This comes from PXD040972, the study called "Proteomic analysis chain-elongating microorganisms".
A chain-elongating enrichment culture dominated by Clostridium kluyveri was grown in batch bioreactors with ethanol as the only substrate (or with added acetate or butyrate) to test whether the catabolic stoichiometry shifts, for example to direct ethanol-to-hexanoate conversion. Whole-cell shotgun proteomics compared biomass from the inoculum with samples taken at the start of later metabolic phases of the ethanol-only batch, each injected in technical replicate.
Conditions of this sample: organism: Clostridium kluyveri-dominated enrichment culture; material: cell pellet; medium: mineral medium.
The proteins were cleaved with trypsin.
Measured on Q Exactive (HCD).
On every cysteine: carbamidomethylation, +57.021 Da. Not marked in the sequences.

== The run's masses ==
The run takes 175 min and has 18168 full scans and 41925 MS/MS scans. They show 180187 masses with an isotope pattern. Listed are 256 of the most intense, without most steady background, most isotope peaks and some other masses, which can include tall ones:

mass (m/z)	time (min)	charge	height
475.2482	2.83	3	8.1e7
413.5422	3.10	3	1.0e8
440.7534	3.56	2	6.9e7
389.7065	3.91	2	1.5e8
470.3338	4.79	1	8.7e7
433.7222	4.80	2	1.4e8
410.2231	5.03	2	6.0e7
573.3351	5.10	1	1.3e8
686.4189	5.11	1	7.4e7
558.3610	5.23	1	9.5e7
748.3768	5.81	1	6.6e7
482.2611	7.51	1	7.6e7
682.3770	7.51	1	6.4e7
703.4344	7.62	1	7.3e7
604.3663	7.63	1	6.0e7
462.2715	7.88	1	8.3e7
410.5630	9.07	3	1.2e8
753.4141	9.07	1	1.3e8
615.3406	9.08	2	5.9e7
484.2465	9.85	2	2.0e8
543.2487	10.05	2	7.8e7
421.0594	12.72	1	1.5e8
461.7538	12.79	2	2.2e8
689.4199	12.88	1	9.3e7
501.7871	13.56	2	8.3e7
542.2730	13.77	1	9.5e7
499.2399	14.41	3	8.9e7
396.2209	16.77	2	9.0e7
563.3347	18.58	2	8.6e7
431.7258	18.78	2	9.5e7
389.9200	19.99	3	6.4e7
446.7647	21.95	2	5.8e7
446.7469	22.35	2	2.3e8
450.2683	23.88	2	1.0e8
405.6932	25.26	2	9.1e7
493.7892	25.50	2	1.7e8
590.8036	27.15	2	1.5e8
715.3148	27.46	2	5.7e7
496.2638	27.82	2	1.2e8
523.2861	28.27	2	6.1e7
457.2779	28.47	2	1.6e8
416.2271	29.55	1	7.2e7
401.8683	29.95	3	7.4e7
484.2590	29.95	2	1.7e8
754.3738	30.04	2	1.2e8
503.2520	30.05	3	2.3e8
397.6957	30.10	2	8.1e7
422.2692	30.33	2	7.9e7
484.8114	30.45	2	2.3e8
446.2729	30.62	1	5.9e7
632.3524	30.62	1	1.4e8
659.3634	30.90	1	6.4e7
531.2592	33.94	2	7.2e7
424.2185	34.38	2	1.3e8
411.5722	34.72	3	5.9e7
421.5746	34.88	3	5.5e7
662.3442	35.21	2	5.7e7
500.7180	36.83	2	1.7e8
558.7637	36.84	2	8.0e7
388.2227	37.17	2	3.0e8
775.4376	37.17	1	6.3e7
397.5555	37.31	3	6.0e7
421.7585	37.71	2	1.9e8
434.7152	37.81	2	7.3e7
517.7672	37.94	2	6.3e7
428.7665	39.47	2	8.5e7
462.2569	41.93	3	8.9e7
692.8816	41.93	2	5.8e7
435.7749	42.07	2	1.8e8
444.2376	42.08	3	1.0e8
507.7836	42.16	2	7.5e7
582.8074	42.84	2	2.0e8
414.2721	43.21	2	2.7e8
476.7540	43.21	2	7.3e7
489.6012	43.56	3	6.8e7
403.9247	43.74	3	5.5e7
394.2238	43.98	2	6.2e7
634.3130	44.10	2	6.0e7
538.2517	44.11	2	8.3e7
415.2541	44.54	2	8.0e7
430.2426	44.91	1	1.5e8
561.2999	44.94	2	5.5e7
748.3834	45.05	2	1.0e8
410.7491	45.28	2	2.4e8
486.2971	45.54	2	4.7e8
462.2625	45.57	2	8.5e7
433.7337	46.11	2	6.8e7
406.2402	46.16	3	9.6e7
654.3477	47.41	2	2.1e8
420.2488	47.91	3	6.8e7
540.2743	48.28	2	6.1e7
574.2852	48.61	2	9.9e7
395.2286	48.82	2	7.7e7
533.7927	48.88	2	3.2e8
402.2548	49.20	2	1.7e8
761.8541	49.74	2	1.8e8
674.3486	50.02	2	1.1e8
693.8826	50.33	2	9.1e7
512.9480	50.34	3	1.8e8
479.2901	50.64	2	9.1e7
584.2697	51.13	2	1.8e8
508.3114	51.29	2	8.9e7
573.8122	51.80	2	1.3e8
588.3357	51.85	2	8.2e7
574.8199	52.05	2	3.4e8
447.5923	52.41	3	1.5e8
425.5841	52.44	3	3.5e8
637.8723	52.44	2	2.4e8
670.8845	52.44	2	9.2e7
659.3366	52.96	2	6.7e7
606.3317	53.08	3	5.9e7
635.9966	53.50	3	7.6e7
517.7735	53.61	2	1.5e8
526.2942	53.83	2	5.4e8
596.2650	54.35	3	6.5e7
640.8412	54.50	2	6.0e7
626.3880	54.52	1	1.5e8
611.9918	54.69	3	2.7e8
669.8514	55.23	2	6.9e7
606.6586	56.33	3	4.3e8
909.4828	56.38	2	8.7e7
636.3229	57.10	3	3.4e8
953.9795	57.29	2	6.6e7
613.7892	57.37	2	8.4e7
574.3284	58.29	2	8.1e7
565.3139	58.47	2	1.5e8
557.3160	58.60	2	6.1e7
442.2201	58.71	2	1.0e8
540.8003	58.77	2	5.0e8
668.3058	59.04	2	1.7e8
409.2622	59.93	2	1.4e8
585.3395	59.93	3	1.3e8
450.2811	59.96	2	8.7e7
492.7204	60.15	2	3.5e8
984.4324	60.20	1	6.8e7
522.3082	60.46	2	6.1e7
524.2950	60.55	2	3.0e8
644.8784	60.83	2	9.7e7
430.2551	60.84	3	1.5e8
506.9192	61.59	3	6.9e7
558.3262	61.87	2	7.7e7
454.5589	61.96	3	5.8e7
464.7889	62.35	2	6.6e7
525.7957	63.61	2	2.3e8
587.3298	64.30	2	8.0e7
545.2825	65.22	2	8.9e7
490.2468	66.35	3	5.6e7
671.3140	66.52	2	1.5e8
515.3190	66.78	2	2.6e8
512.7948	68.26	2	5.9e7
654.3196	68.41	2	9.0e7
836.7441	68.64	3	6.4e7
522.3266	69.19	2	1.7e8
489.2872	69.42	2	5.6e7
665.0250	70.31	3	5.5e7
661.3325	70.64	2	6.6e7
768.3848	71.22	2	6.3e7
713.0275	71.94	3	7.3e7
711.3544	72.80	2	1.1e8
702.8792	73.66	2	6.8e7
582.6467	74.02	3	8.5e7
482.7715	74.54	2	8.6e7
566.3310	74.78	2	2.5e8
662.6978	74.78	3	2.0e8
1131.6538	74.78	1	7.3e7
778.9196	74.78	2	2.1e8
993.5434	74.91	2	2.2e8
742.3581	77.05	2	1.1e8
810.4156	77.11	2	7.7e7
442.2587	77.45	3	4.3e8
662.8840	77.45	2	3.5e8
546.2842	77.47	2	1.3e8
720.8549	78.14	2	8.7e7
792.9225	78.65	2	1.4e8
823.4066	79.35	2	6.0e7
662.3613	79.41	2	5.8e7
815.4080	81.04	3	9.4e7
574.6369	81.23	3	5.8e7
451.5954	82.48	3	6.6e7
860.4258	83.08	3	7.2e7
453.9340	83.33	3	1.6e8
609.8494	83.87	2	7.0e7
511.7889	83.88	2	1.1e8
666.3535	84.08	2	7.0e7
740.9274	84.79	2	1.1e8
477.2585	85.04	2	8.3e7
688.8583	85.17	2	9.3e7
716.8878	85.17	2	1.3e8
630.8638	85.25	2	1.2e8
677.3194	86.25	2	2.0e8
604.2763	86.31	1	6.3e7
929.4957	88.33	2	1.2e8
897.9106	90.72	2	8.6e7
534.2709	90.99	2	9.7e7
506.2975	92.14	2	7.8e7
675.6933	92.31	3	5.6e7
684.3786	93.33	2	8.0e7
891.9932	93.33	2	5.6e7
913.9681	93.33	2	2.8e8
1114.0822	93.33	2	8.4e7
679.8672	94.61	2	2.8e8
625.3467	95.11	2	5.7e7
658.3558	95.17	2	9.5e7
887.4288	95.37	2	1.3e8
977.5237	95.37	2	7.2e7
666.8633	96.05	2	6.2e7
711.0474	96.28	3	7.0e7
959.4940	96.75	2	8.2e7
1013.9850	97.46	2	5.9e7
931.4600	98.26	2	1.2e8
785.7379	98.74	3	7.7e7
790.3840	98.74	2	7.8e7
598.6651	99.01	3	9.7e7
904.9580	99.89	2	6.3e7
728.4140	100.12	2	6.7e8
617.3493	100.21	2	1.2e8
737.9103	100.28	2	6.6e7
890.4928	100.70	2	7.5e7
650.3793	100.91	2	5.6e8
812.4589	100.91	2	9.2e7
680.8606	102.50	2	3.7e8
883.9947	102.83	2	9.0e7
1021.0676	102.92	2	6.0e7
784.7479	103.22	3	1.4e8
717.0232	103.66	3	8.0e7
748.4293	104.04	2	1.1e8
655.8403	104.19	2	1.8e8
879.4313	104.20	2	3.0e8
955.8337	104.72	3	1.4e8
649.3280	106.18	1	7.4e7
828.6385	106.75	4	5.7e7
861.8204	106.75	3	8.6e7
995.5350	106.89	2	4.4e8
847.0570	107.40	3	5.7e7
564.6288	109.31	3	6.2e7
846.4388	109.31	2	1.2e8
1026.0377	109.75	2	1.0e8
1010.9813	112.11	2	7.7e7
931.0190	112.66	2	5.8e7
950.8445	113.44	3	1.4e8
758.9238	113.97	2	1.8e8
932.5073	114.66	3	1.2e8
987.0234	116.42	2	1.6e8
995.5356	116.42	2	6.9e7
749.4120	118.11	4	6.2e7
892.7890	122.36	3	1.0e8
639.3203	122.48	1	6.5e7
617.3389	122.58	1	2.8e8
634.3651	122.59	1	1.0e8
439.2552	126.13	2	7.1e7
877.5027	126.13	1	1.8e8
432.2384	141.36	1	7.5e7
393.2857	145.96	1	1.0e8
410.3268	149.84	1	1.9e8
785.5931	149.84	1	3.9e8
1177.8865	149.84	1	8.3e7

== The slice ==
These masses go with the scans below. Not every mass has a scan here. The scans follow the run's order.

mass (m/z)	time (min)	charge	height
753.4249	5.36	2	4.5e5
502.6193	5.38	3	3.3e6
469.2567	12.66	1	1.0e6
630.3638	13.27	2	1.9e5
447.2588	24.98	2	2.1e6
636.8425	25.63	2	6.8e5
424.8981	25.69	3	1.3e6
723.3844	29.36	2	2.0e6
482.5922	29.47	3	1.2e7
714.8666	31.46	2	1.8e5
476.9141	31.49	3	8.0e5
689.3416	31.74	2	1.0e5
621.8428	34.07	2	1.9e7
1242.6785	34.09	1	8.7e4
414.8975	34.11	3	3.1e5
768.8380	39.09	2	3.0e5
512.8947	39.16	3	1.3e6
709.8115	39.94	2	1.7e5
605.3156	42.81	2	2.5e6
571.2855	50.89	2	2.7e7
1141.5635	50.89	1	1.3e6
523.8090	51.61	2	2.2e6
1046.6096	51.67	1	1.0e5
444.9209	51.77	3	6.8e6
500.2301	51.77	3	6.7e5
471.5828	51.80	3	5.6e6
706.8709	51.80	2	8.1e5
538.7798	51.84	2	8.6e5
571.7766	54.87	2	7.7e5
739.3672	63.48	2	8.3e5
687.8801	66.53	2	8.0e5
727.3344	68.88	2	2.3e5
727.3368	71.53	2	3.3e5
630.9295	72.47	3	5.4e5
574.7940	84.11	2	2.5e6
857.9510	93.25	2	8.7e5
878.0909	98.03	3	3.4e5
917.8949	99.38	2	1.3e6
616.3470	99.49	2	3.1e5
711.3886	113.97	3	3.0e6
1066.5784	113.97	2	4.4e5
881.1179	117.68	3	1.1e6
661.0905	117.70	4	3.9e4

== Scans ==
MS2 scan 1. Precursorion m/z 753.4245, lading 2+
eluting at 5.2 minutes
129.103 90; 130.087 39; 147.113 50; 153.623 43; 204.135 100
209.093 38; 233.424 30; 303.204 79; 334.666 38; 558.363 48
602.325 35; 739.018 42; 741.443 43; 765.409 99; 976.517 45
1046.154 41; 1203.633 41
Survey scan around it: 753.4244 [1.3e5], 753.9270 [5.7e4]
Potential peptides: {"KKEQNHPIEVVGK": "fairly high"}
Peak identities:
129.103 → y1-H2O
130.087 → y1-NH3
147.113 → y1
204.135 → y2
303.204 → y3
602.325 → b10++
741.443 → y7
765.409 → b6
1203.633 → b10

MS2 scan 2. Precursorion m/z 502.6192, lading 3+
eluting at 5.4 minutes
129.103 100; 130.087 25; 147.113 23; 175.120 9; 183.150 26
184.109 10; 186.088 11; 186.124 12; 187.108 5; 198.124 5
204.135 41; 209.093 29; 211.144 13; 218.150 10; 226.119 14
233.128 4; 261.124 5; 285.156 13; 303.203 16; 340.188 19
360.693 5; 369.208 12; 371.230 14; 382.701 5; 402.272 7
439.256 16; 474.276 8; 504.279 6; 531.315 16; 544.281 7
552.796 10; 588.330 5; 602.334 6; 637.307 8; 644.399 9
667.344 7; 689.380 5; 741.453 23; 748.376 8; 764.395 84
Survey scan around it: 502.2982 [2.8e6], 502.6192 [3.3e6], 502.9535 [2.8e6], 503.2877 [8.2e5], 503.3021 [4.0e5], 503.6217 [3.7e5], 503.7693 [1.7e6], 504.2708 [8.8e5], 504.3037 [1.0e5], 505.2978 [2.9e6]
The same neutral mass as scan 1, at another charge and at about the same time. Recurring here: scan 1's b10++, y1, y2, y3 and y7.
Potential peptides: {"KKEQNHPIEVVGK": "high"}
Peak identities:
129.103 → b2++
130.087 → y1-NH3
147.113 → y1
183.150 → internal-PI-CO
186.124 → y2-H2O
187.108 → y2-NH3
204.135 → y2
211.144 → internal-PI
303.203 → y3
340.188 → internal-PIE
371.230 → y7++
402.272 → y4
439.256 → internal-PIEV
531.315 → y5
544.281 → b9-NH3++
552.796 → b9++
602.334 → b10++
644.399 → y6
689.380 → y12++
741.453 → y7
748.376 → b6-NH3

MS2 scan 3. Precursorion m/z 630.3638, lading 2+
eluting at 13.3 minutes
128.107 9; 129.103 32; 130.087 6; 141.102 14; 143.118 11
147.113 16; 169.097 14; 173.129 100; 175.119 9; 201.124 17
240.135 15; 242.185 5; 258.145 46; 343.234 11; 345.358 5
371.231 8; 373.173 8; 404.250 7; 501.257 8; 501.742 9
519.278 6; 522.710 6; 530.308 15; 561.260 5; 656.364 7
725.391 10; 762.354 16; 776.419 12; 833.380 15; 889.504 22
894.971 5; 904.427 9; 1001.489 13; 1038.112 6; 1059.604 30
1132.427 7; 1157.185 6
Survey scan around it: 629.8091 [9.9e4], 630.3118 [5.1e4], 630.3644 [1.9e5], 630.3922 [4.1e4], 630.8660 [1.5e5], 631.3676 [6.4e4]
Potential peptides: {"TVGILKEDKEK": "high"}
Peak identities:
129.103 → y1-H2O
130.087 → y1-NH3
147.113 → y1
173.129 → a2
201.124 → b2
240.135 → b3-H2O
242.185 → internal-LK
258.145 → b3
343.234 → a4
371.231 → b4
373.173 → internal-KED
404.250 → y3
519.278 → y4
530.308 → y9++
776.419 → y6
889.504 → y7
1059.604 → y9

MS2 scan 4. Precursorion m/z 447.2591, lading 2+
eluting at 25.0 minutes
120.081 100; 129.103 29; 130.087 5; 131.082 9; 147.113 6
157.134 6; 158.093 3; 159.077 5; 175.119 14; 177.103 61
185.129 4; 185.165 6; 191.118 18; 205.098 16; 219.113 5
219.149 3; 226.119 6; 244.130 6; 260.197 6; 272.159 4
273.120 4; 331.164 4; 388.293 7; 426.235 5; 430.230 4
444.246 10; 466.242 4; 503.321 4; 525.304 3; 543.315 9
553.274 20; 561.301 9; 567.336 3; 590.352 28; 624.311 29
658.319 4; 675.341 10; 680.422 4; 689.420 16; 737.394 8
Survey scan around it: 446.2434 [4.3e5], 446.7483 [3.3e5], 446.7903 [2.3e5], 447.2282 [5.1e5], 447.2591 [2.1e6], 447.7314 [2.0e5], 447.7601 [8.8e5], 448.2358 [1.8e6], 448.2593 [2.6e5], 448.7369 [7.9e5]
Potential peptides: {"GFVSDKLK": "high"}
Peak identities:
120.081 → imm F
129.103 → y1-H2O
130.087 → y1-NH3
147.113 → y1
177.103 → a2
205.098 → b2
244.130 → internal-DK
260.197 → y2
331.164 → internal-SDK
388.293 → y3
430.230 → internal-VSDK
444.246 → internal-SDKL
503.321 → y4
590.352 → y5
689.420 → y6

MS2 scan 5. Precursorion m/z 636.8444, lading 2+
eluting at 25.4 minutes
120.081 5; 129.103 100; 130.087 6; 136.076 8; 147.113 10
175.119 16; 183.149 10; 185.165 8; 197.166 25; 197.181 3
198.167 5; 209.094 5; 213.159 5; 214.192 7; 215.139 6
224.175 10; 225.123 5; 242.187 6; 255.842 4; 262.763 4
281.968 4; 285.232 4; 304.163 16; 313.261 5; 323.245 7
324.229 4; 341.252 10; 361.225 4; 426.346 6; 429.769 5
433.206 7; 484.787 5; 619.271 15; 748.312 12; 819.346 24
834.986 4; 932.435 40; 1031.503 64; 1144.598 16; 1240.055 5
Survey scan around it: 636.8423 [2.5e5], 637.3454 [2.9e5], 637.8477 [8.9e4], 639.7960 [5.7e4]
Potential peptides: {"KIVLAEGEEER": "high"}
Peak identities:
175.119 → y1
185.165 → internal-IV-CO
213.159 → internal-IV
214.192 → a2
224.175 → b2-H2O
242.187 → b2
304.163 → y2
313.261 → a3
323.245 → b3-H2O
324.229 → b3-NH3
341.252 → b3
433.206 → y3
619.271 → y5
748.312 → y6
819.346 → y7
932.435 → y8
1031.503 → y9
1144.598 → y10

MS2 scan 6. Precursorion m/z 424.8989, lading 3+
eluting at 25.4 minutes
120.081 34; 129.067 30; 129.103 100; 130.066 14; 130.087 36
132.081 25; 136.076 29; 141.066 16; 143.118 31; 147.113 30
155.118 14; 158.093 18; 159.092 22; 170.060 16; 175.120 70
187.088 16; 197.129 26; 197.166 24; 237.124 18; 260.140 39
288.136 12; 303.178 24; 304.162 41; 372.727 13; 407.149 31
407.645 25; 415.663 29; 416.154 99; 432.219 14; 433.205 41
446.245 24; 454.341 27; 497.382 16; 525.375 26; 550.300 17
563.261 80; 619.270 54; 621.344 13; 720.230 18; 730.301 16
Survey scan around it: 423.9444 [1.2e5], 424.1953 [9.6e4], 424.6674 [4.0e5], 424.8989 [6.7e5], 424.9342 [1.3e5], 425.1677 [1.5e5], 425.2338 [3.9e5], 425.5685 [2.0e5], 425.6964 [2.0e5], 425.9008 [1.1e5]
Same neutral mass as scan 5, at another charge and at about the same time. Shared peaks include that scan's y1, y2, y3 and y5.
Potential peptides: {"KIVLAEGEEER": "high"}
Peak identities:
158.093 → y1-NH3
175.120 → y1
304.162 → y2
433.205 → y3
454.341 → b4
497.382 → a5
525.375 → b5
619.270 → y5
730.301 → y6-H2O

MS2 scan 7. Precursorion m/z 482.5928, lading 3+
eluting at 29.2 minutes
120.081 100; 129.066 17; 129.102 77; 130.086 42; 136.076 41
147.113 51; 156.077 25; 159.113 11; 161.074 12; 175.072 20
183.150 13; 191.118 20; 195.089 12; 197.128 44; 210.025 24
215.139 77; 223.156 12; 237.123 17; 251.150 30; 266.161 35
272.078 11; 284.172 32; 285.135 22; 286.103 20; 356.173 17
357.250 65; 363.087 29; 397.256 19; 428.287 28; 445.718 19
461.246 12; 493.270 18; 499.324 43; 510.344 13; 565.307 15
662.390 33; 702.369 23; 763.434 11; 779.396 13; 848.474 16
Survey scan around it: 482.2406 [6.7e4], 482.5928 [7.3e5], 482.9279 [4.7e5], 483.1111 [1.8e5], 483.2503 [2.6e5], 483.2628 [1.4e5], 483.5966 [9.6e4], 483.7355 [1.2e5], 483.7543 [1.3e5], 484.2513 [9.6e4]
Potential peptides: {"ELAFHGSGHILHK": "high"}
Peak identities:
120.081 → imm F
129.102 → y1-H2O
130.086 → y1-NH3
147.113 → y1
215.139 → a2
266.161 → y2-H2O
284.172 → y2
356.173 → internal-AFH
397.256 → y3
493.270 → y9++
510.344 → y4
848.474 → y8

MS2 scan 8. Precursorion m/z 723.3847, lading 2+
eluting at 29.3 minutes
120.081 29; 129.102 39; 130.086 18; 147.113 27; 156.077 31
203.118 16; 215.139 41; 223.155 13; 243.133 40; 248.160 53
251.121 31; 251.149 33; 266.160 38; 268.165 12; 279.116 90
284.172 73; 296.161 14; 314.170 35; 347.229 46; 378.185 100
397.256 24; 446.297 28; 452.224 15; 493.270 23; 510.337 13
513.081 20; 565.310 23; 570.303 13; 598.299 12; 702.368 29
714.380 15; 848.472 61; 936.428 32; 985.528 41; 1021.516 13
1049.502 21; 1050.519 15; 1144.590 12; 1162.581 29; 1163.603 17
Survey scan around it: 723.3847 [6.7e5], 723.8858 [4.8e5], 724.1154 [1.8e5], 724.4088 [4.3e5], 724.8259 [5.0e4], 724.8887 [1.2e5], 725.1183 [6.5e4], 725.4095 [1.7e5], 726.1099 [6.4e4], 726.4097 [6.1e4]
The same neutral mass as scan 7, in a different charge state and at about the same time. The peaks in common include that scan's y1, y2, y3, y4, y8 and y9++.
Potential peptides: {"ELAFHGSGHILHK": "high"}
Peak identities:
120.081 → imm F
129.102 → y1-H2O
130.086 → y1-NH3
147.113 → y1
215.139 → a2
223.155 → internal-HI-CO
243.133 → b2
251.149 → internal-HI
266.160 → y2-H2O
284.172 → y2
296.161 → b3-H2O
314.170 → b3
397.256 → y3
493.270 → y9++
510.337 → y4
570.303 → a5
598.299 → b5
714.380 → p-H2O++
848.472 → y8
936.428 → b9
985.528 → y9
1021.516 → a10
1049.502 → b10
1144.590 → b11-H2O
1162.581 → b11

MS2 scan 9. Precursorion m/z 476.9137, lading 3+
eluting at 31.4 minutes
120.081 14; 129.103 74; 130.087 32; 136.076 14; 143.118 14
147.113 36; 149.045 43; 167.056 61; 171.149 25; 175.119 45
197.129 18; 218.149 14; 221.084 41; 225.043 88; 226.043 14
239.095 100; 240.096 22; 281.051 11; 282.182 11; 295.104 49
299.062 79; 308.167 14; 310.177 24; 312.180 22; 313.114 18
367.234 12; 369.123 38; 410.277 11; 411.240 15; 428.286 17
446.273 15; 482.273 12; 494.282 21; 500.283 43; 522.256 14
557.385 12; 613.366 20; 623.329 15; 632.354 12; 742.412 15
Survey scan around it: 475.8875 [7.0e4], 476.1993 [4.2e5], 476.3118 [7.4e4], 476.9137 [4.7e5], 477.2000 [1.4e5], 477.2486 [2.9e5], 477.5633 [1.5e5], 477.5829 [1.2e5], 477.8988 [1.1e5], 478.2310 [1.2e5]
Potential peptides: {"ERLTIEEM[Oxidation]VHR": "fairly high"}
Peak identities:
175.119 → y1
312.180 → y2
482.273 → b4-H2O
494.282 → y4-CH4SO
500.283 → b4
613.366 → b5
623.329 → y5-CH4SO
742.412 → b6

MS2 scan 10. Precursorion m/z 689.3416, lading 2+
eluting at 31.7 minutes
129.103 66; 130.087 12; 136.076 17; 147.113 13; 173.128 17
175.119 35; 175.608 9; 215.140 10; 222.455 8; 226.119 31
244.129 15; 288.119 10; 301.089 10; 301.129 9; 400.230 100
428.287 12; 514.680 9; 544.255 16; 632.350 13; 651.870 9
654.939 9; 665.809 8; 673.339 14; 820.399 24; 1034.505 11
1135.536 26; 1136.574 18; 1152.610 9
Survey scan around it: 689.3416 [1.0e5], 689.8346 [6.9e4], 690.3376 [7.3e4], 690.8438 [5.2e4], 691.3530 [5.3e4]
Potential peptides: {"NKTDVFTGDPQR": "high"}
Peak identities:
175.119 → y1
226.119 → b2-NH3
400.230 → y3
673.339 → y6
820.399 → y7
1034.505 → y9
1135.536 → y10

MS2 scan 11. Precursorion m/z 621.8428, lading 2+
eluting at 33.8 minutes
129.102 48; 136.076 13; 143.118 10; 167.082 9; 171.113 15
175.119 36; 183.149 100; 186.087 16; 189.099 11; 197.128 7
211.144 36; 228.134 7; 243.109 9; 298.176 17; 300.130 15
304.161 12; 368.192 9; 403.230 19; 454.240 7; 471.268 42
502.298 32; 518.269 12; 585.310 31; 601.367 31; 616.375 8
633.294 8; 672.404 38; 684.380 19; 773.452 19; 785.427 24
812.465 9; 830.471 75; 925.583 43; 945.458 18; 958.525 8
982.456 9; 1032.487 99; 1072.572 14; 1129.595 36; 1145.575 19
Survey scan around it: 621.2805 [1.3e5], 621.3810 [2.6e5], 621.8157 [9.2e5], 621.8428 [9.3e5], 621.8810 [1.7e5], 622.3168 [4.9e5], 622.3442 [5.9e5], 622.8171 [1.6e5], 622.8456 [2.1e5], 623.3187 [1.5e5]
Potential peptides: {"IGGGQGTAVVVER": "high"}
Peak identities:
143.118 → a2
171.113 → b2
175.119 → y1
228.134 → b3
243.109 → internal-GGQ
300.130 → internal-GGGQ
304.161 → y2
403.230 → y3
502.298 → y4
601.367 → y5
672.404 → y6
773.452 → y7
812.465 → y8-H2O
830.471 → y8
958.525 → y9
1072.572 → y11
1129.595 → y12

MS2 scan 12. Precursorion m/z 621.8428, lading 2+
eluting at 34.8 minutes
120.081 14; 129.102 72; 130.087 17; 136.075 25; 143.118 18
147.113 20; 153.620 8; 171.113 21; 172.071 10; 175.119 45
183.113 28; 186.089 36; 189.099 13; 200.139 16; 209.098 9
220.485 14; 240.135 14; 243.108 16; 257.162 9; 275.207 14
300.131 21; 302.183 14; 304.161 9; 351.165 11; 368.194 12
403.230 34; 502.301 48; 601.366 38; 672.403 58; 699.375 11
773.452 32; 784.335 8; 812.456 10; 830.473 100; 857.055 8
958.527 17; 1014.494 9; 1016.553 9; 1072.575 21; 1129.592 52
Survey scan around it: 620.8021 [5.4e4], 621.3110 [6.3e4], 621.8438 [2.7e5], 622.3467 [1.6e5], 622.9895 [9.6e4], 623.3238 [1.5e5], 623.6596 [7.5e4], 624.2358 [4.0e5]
The same precursor as scan 11. Recurring here: that scan's y4, y5, y6, y7, y8, y9, y11 and y12.
Potential peptides: {"IGGGQGTAVVVER": "high"}
Peak identities:
143.118 → a2
171.113 → b2
172.071 → internal-GGG
175.119 → y1
186.089 → internal-GQ
200.139 → a3
243.108 → internal-GGQ
300.131 → internal-GGGQ
304.161 → y2
403.230 → y3
502.301 → y4
601.366 → y5
672.403 → y6
773.452 → y7
812.456 → y8-H2O
830.473 → y8
958.527 → y9
1072.575 → y11
1129.592 → y12

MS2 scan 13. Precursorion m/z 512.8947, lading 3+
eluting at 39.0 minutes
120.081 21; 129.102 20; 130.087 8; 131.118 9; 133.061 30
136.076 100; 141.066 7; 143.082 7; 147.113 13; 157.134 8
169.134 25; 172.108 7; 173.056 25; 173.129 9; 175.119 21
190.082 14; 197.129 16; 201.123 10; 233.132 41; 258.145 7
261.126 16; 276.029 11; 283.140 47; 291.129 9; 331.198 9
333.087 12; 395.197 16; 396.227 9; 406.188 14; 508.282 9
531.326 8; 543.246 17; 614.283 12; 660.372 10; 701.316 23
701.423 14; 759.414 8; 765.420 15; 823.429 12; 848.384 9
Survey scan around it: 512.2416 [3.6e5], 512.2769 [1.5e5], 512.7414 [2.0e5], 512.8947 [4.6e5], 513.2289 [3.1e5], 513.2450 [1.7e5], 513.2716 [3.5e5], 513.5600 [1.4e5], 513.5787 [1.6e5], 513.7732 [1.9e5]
Potential peptides: {"AALCGDTFSAHACR": "high"}
Peak identities:
120.081 → imm F
143.082 → b2
175.119 → y1
406.188 → y3
543.246 → y4
614.283 → y5
701.316 → y6
848.384 → y7

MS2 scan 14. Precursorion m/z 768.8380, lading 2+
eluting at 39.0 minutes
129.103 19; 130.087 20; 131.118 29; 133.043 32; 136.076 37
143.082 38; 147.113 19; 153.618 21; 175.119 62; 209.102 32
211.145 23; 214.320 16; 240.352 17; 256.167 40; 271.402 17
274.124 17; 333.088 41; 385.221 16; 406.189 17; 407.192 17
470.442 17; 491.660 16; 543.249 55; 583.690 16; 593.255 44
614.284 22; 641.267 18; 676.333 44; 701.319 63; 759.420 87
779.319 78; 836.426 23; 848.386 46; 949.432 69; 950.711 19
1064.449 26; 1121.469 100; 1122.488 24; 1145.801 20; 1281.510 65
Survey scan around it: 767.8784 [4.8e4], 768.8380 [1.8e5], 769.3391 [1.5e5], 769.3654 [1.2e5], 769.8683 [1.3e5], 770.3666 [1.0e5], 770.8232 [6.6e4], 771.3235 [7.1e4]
Same neutral mass as scan 13, at another charge and at about the same time. Shared peaks include that scan's b2, y1, y3, y4, y5, y6 and y7.
Potential peptides: {"AALCGDTFSAHACR": "high"}
Peak identities:
133.043 → imm C(cam)
143.082 → b2
175.119 → y1
209.102 → internal-AH
256.167 → b3
274.124 → internal-LC
333.088 → internal-CGD
406.189 → y3
407.192 → internal-TFSA
543.249 → y4
614.284 → y5
641.267 → y11++
701.319 → y6
848.386 → y7
949.432 → y8
1064.449 → y9
1121.469 → y10
1281.510 → y11

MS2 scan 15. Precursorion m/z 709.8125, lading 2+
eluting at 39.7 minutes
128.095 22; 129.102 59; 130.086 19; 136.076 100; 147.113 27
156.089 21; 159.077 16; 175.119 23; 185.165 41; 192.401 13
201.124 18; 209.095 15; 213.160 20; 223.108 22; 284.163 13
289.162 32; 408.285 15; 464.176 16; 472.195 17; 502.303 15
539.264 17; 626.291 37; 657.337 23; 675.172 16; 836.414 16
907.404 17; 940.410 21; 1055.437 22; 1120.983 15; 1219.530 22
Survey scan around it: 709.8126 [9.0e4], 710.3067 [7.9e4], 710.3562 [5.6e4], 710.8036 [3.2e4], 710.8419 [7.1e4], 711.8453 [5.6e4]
Potential peptides: {"ISYDDAQSSYNR": "high"}
Peak identities:
136.076 → imm Y
175.119 → y1
201.124 → b2
289.162 → y2
539.264 → y4
626.291 → y5
940.410 → y8
1055.437 → y9

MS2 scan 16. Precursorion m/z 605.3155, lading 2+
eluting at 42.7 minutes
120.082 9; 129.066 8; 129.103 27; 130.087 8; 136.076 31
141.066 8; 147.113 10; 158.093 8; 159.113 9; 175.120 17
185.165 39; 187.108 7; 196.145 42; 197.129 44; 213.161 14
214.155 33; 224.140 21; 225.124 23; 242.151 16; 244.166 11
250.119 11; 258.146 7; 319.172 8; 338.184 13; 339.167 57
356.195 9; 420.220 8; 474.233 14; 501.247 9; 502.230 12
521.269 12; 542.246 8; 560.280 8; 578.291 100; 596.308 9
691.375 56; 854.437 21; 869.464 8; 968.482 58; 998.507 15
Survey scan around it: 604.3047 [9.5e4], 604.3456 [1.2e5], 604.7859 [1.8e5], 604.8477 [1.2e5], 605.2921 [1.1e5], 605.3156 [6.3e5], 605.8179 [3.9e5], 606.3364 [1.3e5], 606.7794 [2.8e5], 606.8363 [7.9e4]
Potential peptides: {"QLNYLGTTSGR": "high"}
Peak identities:
136.076 → imm Y
158.093 → y1-NH3
175.120 → y1
214.155 → a2
224.140 → b2-H2O
225.124 → b2-NH3
242.151 → b2
319.172 → y3
338.184 → b3-H2O
339.167 → b3-NH3
356.195 → b3
420.220 → y4
501.247 → b4-H2O
502.230 → b4-NH3
521.269 → y5
560.280 → y6-H2O
578.291 → y6
596.308 → p-H2O++
691.375 → y7
854.437 → y8
968.482 → y9

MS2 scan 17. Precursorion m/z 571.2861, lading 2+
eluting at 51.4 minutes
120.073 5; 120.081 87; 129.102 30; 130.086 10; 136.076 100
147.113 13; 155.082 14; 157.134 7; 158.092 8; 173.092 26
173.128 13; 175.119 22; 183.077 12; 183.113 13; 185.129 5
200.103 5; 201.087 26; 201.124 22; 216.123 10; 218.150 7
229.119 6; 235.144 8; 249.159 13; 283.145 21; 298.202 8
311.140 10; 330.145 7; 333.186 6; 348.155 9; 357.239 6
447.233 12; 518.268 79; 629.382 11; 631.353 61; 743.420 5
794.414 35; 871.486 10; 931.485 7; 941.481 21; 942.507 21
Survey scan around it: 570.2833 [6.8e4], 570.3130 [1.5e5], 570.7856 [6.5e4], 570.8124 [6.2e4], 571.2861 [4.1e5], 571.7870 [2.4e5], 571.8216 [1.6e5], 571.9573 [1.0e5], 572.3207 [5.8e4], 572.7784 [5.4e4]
Potential peptides: {"EAFYIANTGR": "high"}
Peak identities:
120.081 → imm F
136.076 → imm Y
157.134 → internal-IA-CO
158.092 → y1-NH3
173.092 → a2
175.119 → y1
183.077 → b2-H2O
185.129 → internal-IA
201.087 → b2
283.145 → internal-FY-CO
311.140 → internal-FY
330.145 → b3-H2O
333.186 → y3
348.155 → b3
447.233 → y4
518.268 → y5
631.353 → y6
794.414 → y7
941.481 → y8

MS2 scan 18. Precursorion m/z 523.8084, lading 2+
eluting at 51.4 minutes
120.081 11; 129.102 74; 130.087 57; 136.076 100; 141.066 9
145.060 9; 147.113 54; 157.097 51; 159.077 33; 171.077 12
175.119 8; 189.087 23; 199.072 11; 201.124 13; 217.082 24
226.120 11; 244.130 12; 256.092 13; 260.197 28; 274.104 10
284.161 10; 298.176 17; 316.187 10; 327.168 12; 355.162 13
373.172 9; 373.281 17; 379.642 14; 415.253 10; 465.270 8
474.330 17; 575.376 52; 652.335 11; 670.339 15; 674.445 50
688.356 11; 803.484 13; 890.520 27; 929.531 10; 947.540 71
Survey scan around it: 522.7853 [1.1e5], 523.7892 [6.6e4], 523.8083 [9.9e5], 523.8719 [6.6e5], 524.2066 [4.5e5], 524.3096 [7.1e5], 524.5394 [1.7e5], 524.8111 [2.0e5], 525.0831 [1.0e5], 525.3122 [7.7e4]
Potential peptides: {"VGSEVTTLIK": "high"}
Peak identities:
129.102 → a2
130.087 → y1-NH3
145.060 → internal-GS
147.113 → y1
157.097 → b2
189.087 → internal-SE-CO
199.072 → internal-SE-H2O
201.124 → internal-VT
217.082 → internal-SE
226.120 → b3-H2O
244.130 → b3
256.092 → internal-GSE-H2O
260.197 → y2
274.104 → internal-GSE
298.176 → internal-TTL-H2O
316.187 → internal-TTL
355.162 → b4-H2O
373.172 → b4
373.281 → y3
415.253 → internal-VTTL
465.270 → y9-H2O++
474.330 → y4
575.376 → y5
674.445 → y6
803.484 → y7
890.520 → y8
929.531 → y9-H2O
947.540 → y9

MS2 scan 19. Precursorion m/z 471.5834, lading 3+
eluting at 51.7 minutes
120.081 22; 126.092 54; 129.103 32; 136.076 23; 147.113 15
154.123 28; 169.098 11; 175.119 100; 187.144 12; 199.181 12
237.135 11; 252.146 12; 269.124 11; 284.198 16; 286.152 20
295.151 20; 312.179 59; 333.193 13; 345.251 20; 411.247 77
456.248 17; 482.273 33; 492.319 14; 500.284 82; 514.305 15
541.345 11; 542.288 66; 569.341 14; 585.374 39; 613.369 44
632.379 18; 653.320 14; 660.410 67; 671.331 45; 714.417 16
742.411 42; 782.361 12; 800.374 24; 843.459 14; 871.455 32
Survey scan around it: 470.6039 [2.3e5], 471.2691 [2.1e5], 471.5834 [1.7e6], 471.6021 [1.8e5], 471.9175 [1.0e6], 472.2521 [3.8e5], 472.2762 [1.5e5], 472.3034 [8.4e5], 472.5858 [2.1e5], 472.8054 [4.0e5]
Compared with scan 9, this peptide measures about 15.99 Da lighter. Recurring here: that scan's b4, b5, b6, y1 and y2.
Potential peptides: {"ERLTIEEMVHR": "high"}
Peak identities:
175.119 → y1
237.135 → internal-VH
269.124 → b2-NH3
286.152 → b2
295.151 → y2-NH3
312.179 → y2
411.247 → y3
482.273 → b4-H2O
500.284 → b4
542.288 → y4
585.374 → a5
613.369 → b5
653.320 → y5-H2O
671.331 → y5
714.417 → a6
742.411 → b6
782.361 → y6-H2O
800.374 → y6
843.459 → a7
871.455 → b7

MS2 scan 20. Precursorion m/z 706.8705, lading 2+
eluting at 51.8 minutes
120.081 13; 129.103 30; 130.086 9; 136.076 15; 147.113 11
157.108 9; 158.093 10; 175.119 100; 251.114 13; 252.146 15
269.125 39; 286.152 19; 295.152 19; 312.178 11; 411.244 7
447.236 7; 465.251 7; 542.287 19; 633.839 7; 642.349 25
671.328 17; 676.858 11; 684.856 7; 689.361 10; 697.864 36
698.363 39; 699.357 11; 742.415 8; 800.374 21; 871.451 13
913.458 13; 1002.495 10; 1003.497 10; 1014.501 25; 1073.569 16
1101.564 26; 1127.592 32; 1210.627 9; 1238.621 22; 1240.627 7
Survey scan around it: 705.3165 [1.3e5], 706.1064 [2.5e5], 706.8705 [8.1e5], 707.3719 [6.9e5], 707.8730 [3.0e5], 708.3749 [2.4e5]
Same neutral mass as scan 19, in a different charge state and at about the same time. Recurring here: that scan's b6, b7, y1, y2, y3, y4, y5 and y6.
Potential peptides: {"ERLTIEEMVHR": "high"}
Peak identities:
157.108 → y1-H2O
158.093 → y1-NH3
175.119 → y1
269.125 → b2-NH3
286.152 → b2
295.152 → y2-NH3
312.178 → y2
411.244 → y3
542.287 → y4
633.839 → y10-NH3++
642.349 → y10++
671.328 → y5
697.864 → p-H2O++
698.363 → p-NH3++
742.415 → b6
800.374 → y6
871.451 → b7
913.458 → y7
1002.495 → b8
1003.497 → b8 M+1
1014.501 → y8
1073.569 → a9
1101.564 → b9
1127.592 → y9
1210.627 → a10
1238.621 → b10

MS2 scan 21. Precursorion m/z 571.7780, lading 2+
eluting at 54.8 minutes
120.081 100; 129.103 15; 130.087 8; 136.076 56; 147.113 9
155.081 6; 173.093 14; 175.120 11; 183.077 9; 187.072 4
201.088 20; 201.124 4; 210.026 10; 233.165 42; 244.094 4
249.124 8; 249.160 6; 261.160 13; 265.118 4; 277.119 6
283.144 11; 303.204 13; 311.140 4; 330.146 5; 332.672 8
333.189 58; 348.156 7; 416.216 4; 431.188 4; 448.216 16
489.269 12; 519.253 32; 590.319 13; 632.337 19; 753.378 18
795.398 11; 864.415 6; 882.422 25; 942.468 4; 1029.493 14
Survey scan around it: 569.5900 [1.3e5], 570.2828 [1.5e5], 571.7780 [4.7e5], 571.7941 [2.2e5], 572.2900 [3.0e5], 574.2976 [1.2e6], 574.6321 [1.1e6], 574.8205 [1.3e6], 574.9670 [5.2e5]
Compared with scan 17, this peptide measures about 0.98 Da heavier. Recurring here: that scan's b2, b3, y1 and y3. Moved by the same mass: scan 17's y4 to 448.216, y5 to 519.253, y6 to 632.337, y7 to 795.398, y8 to 942.468.
Potential peptides: {"EAFYIAN[Deamidated]TGR": "high"}
Peak identities:
120.081 → imm F
136.076 → imm Y
173.093 → a2
175.120 → y1
183.077 → b2-H2O
187.072 → internal-AN[Deamidated]
201.088 → b2
283.144 → internal-FY-CO
311.140 → internal-FY
330.146 → b3-H2O
333.189 → y3
348.156 → b3
431.188 → y4-NH3
448.216 → y4
519.253 → y5
632.337 → y6
795.398 → y7
942.468 → y8

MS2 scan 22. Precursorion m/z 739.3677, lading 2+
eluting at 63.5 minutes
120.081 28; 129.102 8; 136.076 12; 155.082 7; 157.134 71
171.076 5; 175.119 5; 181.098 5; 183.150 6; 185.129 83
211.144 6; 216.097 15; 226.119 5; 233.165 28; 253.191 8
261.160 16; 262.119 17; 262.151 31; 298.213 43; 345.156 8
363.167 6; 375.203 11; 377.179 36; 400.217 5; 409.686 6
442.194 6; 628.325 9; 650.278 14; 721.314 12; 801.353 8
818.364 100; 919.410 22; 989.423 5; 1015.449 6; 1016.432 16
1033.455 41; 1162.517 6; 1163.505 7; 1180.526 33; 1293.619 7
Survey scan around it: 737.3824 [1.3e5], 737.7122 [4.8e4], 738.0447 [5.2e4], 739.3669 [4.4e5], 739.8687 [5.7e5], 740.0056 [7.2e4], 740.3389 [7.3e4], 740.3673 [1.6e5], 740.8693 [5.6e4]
Potential peptides: {"AILFNTPAGTDDRS": "high"}
Peak identities:
120.081 → imm F
157.134 → a2
185.129 → b2
216.097 → internal-NT
226.119 → internal-PAG
233.165 → internal-LF-CO
261.160 → internal-LF
262.119 → internal-FN
262.151 → y2
298.213 → b3
345.156 → internal-FNT-H2O
363.167 → internal-FNT
375.203 → internal-LFN
377.179 → y3
409.686 → y8++
442.194 → internal-PAGTD
650.278 → y6
721.314 → y7
818.364 → y8
919.410 → y9
1015.449 → y10-H2O
1016.432 → y10-NH3
1033.455 → y10
1162.517 → y11-H2O
1163.505 → y11-NH3
1180.526 → y11
1293.619 → y12

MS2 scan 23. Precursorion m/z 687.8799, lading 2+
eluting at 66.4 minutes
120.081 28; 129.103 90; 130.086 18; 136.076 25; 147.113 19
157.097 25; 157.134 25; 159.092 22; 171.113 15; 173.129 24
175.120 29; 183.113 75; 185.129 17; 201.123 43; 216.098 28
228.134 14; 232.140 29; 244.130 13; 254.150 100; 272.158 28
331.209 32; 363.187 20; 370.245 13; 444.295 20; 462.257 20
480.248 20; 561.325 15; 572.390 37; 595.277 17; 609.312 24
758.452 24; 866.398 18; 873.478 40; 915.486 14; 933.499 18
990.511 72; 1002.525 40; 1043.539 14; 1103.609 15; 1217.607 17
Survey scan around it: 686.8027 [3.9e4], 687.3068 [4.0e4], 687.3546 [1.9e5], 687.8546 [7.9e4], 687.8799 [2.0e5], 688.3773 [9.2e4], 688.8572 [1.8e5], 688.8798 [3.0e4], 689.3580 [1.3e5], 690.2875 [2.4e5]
Potential peptides: {"ISALGGTVDVVSEK": "high"}
Peak identities:
129.103 → y1-H2O
130.086 → y1-NH3
147.113 → y1
157.134 → internal-AL-CO
171.113 → internal-LG
173.129 → a2
183.113 → b2-H2O
185.129 → internal-AL
201.123 → b2
216.098 → internal-GGT
228.134 → internal-LGG
254.150 → b3-H2O
272.158 → b3
363.187 → y3
462.257 → y4
561.325 → y5
915.486 → y9-H2O
933.499 → y9
990.511 → y10
1103.609 → y11

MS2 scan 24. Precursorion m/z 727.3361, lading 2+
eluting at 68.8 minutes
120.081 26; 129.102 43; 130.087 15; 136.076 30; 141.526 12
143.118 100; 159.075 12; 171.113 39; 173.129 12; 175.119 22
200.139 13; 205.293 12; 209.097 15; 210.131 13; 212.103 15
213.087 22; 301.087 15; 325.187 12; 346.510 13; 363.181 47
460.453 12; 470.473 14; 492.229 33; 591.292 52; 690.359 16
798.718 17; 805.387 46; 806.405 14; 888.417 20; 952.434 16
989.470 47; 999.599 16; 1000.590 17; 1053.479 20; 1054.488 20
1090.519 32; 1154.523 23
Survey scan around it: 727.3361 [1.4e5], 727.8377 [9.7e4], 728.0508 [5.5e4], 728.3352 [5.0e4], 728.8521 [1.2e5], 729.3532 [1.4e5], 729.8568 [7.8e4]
Potential peptides: {"GLETTM[Oxidation]DVVEGMR": "high"}
Peak identities:
143.118 → a2
171.113 → b2
175.119 → y1
363.181 → y3
492.229 → y4
591.292 → y5
690.359 → y6
805.387 → y7
952.434 → y8
989.470 → y9-CH4SO
1053.479 → y9
1054.488 → y9 M+1
1090.519 → y10-CH4SO
1154.523 → y10

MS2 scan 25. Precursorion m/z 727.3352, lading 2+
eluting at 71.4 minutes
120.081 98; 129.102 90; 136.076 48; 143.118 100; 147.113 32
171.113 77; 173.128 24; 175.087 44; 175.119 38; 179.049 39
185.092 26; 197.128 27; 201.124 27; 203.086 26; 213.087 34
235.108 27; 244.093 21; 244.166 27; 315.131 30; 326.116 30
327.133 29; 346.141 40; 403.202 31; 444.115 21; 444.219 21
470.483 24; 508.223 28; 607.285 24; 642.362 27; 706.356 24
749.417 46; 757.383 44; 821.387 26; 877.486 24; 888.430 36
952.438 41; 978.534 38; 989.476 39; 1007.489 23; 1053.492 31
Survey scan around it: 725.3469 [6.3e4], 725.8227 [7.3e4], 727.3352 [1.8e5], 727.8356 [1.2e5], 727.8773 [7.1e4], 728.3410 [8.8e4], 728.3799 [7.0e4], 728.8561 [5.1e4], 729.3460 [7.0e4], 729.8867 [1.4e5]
Same precursor as scan 24, but 3 min later. A modification may sit on another residue here, which would move the fragments between the two sites. Shared peaks include scan 24's b2, y1 and y8.
Potential peptides: {"GLETTMDVVEGM[Oxidation]R": "high"}
Peak identities:
143.118 → a2
171.113 → b2
175.119 → y1
346.141 → internal-MDV
444.219 → y4-CH4SO
508.223 → y4
607.285 → y5
642.362 → y6-CH4SO
706.356 → y6
757.383 → y7-CH4SO
821.387 → y7
888.430 → y8-CH4SO
952.438 → y8
989.476 → y9-CH4SO

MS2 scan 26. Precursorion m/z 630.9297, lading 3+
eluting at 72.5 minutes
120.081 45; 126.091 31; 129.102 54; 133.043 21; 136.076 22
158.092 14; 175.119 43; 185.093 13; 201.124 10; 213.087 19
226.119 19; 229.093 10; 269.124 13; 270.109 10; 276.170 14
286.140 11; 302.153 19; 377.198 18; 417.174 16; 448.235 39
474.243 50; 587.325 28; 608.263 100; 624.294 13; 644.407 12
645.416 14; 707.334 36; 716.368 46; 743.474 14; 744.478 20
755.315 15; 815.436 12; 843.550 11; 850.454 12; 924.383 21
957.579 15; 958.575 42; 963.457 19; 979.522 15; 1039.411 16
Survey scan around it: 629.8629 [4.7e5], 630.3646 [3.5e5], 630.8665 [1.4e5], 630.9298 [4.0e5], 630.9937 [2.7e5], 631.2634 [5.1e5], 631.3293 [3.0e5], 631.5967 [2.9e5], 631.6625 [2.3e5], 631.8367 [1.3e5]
Potential peptides: {"FKFDGCPN[Deamidated]GCVCAMAR": "high"}
Peak identities:
120.081 → imm F
133.043 → imm C(cam)
158.092 → y1-NH3
175.119 → y1
270.109 → internal-PN[Deamidated]G
276.170 → b2
377.198 → y3
448.235 → y4
608.263 → y5
707.334 → y6
755.315 → b6
924.383 → y8
1039.411 → y9

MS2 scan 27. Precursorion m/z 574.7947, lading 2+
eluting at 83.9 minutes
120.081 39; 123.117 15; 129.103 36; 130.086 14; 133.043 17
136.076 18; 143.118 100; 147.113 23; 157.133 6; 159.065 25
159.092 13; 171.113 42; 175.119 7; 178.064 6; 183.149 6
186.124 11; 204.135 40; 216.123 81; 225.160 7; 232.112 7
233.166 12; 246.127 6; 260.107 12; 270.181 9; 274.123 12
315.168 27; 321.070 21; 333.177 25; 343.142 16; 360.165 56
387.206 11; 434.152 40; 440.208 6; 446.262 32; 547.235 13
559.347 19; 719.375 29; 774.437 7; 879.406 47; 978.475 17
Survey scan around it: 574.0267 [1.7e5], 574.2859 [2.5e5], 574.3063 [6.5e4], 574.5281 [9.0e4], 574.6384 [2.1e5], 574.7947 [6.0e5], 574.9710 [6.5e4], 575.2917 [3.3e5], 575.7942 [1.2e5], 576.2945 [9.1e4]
Potential peptides: {"GLVCCLLEGK": "high"}
Peak identities:
129.103 → y1-H2O
130.086 → y1-NH3
133.043 → imm C(cam)
143.118 → a2
147.113 → y1
171.113 → b2
186.124 → y2-H2O
204.135 → y2
232.112 → internal-VC-CO
246.127 → internal-CL-CO
260.107 → internal-VC
270.181 → b3
274.123 → internal-CL
315.168 → y3-H2O
321.070 → internal-CC
333.177 → y3
387.206 → internal-CLL
434.152 → internal-CCL
440.208 → y7++
446.262 → y4
547.235 → internal-CCLL
559.347 → y5
719.375 → y6
879.406 → y7
978.475 → y8

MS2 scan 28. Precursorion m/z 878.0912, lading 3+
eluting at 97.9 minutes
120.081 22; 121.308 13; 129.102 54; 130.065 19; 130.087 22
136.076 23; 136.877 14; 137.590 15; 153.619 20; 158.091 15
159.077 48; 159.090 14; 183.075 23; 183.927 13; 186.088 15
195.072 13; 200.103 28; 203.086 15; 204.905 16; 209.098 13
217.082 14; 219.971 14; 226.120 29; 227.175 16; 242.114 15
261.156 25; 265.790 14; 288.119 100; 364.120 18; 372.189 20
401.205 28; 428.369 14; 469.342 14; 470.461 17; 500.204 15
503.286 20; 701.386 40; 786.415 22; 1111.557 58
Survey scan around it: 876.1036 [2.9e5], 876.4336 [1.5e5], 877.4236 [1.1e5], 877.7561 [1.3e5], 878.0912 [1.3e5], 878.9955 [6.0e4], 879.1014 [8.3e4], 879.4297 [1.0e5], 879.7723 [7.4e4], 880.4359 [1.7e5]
Potential peptides: {"TGEILAMANKPDYDPNNPWIENK via the M+2 peak": "fairly high"}
Peak identities:
129.102 → y1-H2O
130.087 → y1-NH3
136.076 → imm Y
158.091 → internal-AN-CO
159.077 → b2
159.090 → imm W
186.088 → internal-AN
203.086 → internal-AM
227.175 → internal-IL
261.156 → y2
288.119 → b3
372.189 → y3-H2O
401.205 → b4
503.286 → y4
786.415 → y6
1111.557 → y9

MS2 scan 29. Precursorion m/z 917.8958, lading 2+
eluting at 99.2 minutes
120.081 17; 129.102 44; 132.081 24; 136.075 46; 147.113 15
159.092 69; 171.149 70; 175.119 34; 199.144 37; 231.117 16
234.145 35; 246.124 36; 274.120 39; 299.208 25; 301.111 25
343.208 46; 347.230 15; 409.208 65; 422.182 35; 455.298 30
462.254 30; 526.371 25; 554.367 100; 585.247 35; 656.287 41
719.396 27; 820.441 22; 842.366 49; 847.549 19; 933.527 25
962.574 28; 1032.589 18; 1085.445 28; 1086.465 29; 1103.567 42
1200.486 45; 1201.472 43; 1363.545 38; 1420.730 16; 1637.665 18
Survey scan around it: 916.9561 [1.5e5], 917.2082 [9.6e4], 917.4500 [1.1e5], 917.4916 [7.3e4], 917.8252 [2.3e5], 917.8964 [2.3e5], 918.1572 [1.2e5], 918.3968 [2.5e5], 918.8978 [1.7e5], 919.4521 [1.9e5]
Potential peptides: {"VVSWYDNEWAYSCR": "high"}
Peak identities:
136.075 → imm Y
159.092 → imm W
171.149 → a2
175.119 → y1
199.144 → b2
422.182 → y3
585.247 → y4
656.287 → y5
842.366 → y6
1085.445 → y8
1200.486 → y9
1363.545 → y10

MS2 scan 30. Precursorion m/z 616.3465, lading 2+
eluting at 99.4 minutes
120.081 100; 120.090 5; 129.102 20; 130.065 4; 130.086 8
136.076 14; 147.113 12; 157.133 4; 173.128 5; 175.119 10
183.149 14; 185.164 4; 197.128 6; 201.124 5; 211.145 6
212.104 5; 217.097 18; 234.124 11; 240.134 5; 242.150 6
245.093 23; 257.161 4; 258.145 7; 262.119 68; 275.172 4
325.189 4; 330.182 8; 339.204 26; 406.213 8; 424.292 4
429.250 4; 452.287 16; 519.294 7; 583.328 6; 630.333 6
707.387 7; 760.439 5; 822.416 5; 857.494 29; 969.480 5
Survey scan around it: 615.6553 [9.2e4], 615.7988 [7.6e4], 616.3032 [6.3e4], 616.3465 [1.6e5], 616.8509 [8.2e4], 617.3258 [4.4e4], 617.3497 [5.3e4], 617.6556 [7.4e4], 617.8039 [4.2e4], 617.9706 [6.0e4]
Potential peptides: {"FNLPIQIMQK": "high"}
Peak identities:
120.081 → imm F
129.102 → y1-H2O
130.086 → y1-NH3
147.113 → y1
183.149 → internal-LP-CO
211.145 → internal-LP
234.124 → a2
242.150 → internal-IQ
245.093 → b2-NH3
257.161 → y2-H2O
258.145 → y2-NH3
262.119 → b2
275.172 → y2
325.189 → internal-NLP
339.204 → internal-PIQ
406.213 → y3
429.250 → y7++
452.287 → internal-LPIQ
519.294 → y4
583.328 → internal-PIQIM
630.333 → y5-NH3
760.439 → y6
857.494 → y7

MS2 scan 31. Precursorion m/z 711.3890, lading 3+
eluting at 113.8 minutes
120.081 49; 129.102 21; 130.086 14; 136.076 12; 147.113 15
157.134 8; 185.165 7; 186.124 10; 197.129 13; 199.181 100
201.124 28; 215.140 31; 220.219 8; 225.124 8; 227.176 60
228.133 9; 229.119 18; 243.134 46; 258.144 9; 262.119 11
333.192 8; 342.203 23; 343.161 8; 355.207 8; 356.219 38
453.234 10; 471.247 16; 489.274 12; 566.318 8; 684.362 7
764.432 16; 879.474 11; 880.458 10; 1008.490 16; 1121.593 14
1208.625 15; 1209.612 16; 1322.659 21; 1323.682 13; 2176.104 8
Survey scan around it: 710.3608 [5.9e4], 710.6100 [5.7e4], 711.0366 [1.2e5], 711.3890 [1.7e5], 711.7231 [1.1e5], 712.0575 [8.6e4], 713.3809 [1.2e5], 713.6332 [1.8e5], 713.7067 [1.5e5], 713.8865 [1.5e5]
Potential peptides: {"ILELLDINSLEDFKNVEK": "high"}
Peak identities:
120.081 → imm F
129.102 → y1-H2O
130.086 → y1-NH3
147.113 → y1
199.181 → a2
201.124 → internal-SL
215.140 → internal-LE-CO
225.124 → internal-LE-H2O
227.176 → b2
228.133 → internal-IN
229.119 → internal-LD
243.134 → internal-LE
258.144 → y2-H2O
342.203 → internal-LLD
343.161 → internal-DIN
356.219 → b3
471.247 → y4-H2O
489.274 → y4
764.432 → y6
879.474 → y7
880.458 → y15-NH3++
1008.490 → y8
1121.593 → y9
1208.625 → y10
1322.659 → y11

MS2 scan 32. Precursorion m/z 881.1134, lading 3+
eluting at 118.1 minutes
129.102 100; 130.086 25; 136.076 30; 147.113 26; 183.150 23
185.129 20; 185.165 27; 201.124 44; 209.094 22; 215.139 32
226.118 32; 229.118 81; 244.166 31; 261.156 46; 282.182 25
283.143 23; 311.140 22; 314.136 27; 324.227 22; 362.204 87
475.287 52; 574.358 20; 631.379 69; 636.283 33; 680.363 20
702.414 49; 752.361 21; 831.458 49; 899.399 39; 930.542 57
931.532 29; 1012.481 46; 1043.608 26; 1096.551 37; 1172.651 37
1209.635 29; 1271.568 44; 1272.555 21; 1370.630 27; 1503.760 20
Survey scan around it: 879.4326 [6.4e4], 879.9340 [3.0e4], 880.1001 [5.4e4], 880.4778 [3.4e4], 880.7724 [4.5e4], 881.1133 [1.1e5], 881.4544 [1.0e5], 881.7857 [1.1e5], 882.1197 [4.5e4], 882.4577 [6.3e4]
Potential peptides: {"DLGIHSEM[Oxidation]ISDGVVELVEAGVITNK": "high"}
Peak identities:
129.102 → y1-H2O
130.086 → y1-NH3
147.113 → y1
201.124 → a2
215.139 → internal-IT
229.118 → b2
261.156 → y2
362.204 → y3
475.287 → y4
574.358 → y5
631.379 → y6
636.283 → b12++
702.414 → y7
752.361 → b7
831.458 → y8
899.399 → b8
1012.481 → b9
1043.608 → y10
1172.651 → y11
1271.568 → b12
1370.630 → b13

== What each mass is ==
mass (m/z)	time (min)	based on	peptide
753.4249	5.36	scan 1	KKEQNHPIEVVGK
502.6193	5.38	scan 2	KKEQNHPIEVVGK
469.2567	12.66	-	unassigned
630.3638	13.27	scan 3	TVGILKEDKEK
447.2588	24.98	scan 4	GFVSDKLK
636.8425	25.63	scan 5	KIVLAEGEEER
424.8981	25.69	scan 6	KIVLAEGEEER
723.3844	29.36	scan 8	ELAFHGSGHILHK
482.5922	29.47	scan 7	ELAFHGSGHILHK
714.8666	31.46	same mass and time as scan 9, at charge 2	ERLTIEEM[Oxidation]VHR
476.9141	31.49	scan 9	ERLTIEEM[Oxidation]VHR
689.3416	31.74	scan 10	NKTDVFTGDPQR
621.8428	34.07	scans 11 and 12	IGGGQGTAVVVER
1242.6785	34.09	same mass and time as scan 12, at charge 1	IGGGQGTAVVVER
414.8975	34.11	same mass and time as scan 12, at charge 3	IGGGQGTAVVVER
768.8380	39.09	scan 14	AALCGDTFSAHACR
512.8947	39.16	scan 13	AALCGDTFSAHACR
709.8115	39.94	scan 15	ISYDDAQSSYNR
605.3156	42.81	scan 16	QLNYLGTTSGR
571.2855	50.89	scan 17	EAFYIANTGR
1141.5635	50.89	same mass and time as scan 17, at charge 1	EAFYIANTGR
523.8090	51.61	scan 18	VGSEVTTLIK
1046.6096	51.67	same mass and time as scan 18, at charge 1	VGSEVTTLIK
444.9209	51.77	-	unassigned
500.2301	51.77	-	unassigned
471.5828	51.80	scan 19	ERLTIEEMVHR
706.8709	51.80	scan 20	ERLTIEEMVHR
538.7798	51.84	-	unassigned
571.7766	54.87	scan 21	EAFYIAN[Deamidated]TGR
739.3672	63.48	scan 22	AILFNTPAGTDDRS
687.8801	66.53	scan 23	ISALGGTVDVVSEK
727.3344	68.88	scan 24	GLETTM[Oxidation]DVVEGMR
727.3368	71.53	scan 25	GLETTMDVVEGM[Oxidation]R
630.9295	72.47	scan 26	FKFDGCPN[Deamidated]GCVCAMAR
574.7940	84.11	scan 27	GLVCCLLEGK
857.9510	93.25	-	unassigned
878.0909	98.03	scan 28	TGEILAMANKPDYDPNNPWIENK via the M+2 peak
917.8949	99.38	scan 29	VVSWYDNEWAYSCR
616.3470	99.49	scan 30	FNLPIQIMQK
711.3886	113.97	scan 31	ILELLDINSLEDFKNVEK
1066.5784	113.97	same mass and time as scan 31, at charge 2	ILELLDINSLEDFKNVEK
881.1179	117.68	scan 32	DLGIHSEM[Oxidation]ISDGVVELVEAGVITNK
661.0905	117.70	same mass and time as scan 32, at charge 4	DLGIHSEM[Oxidation]ISDGVVELVEAGVITNK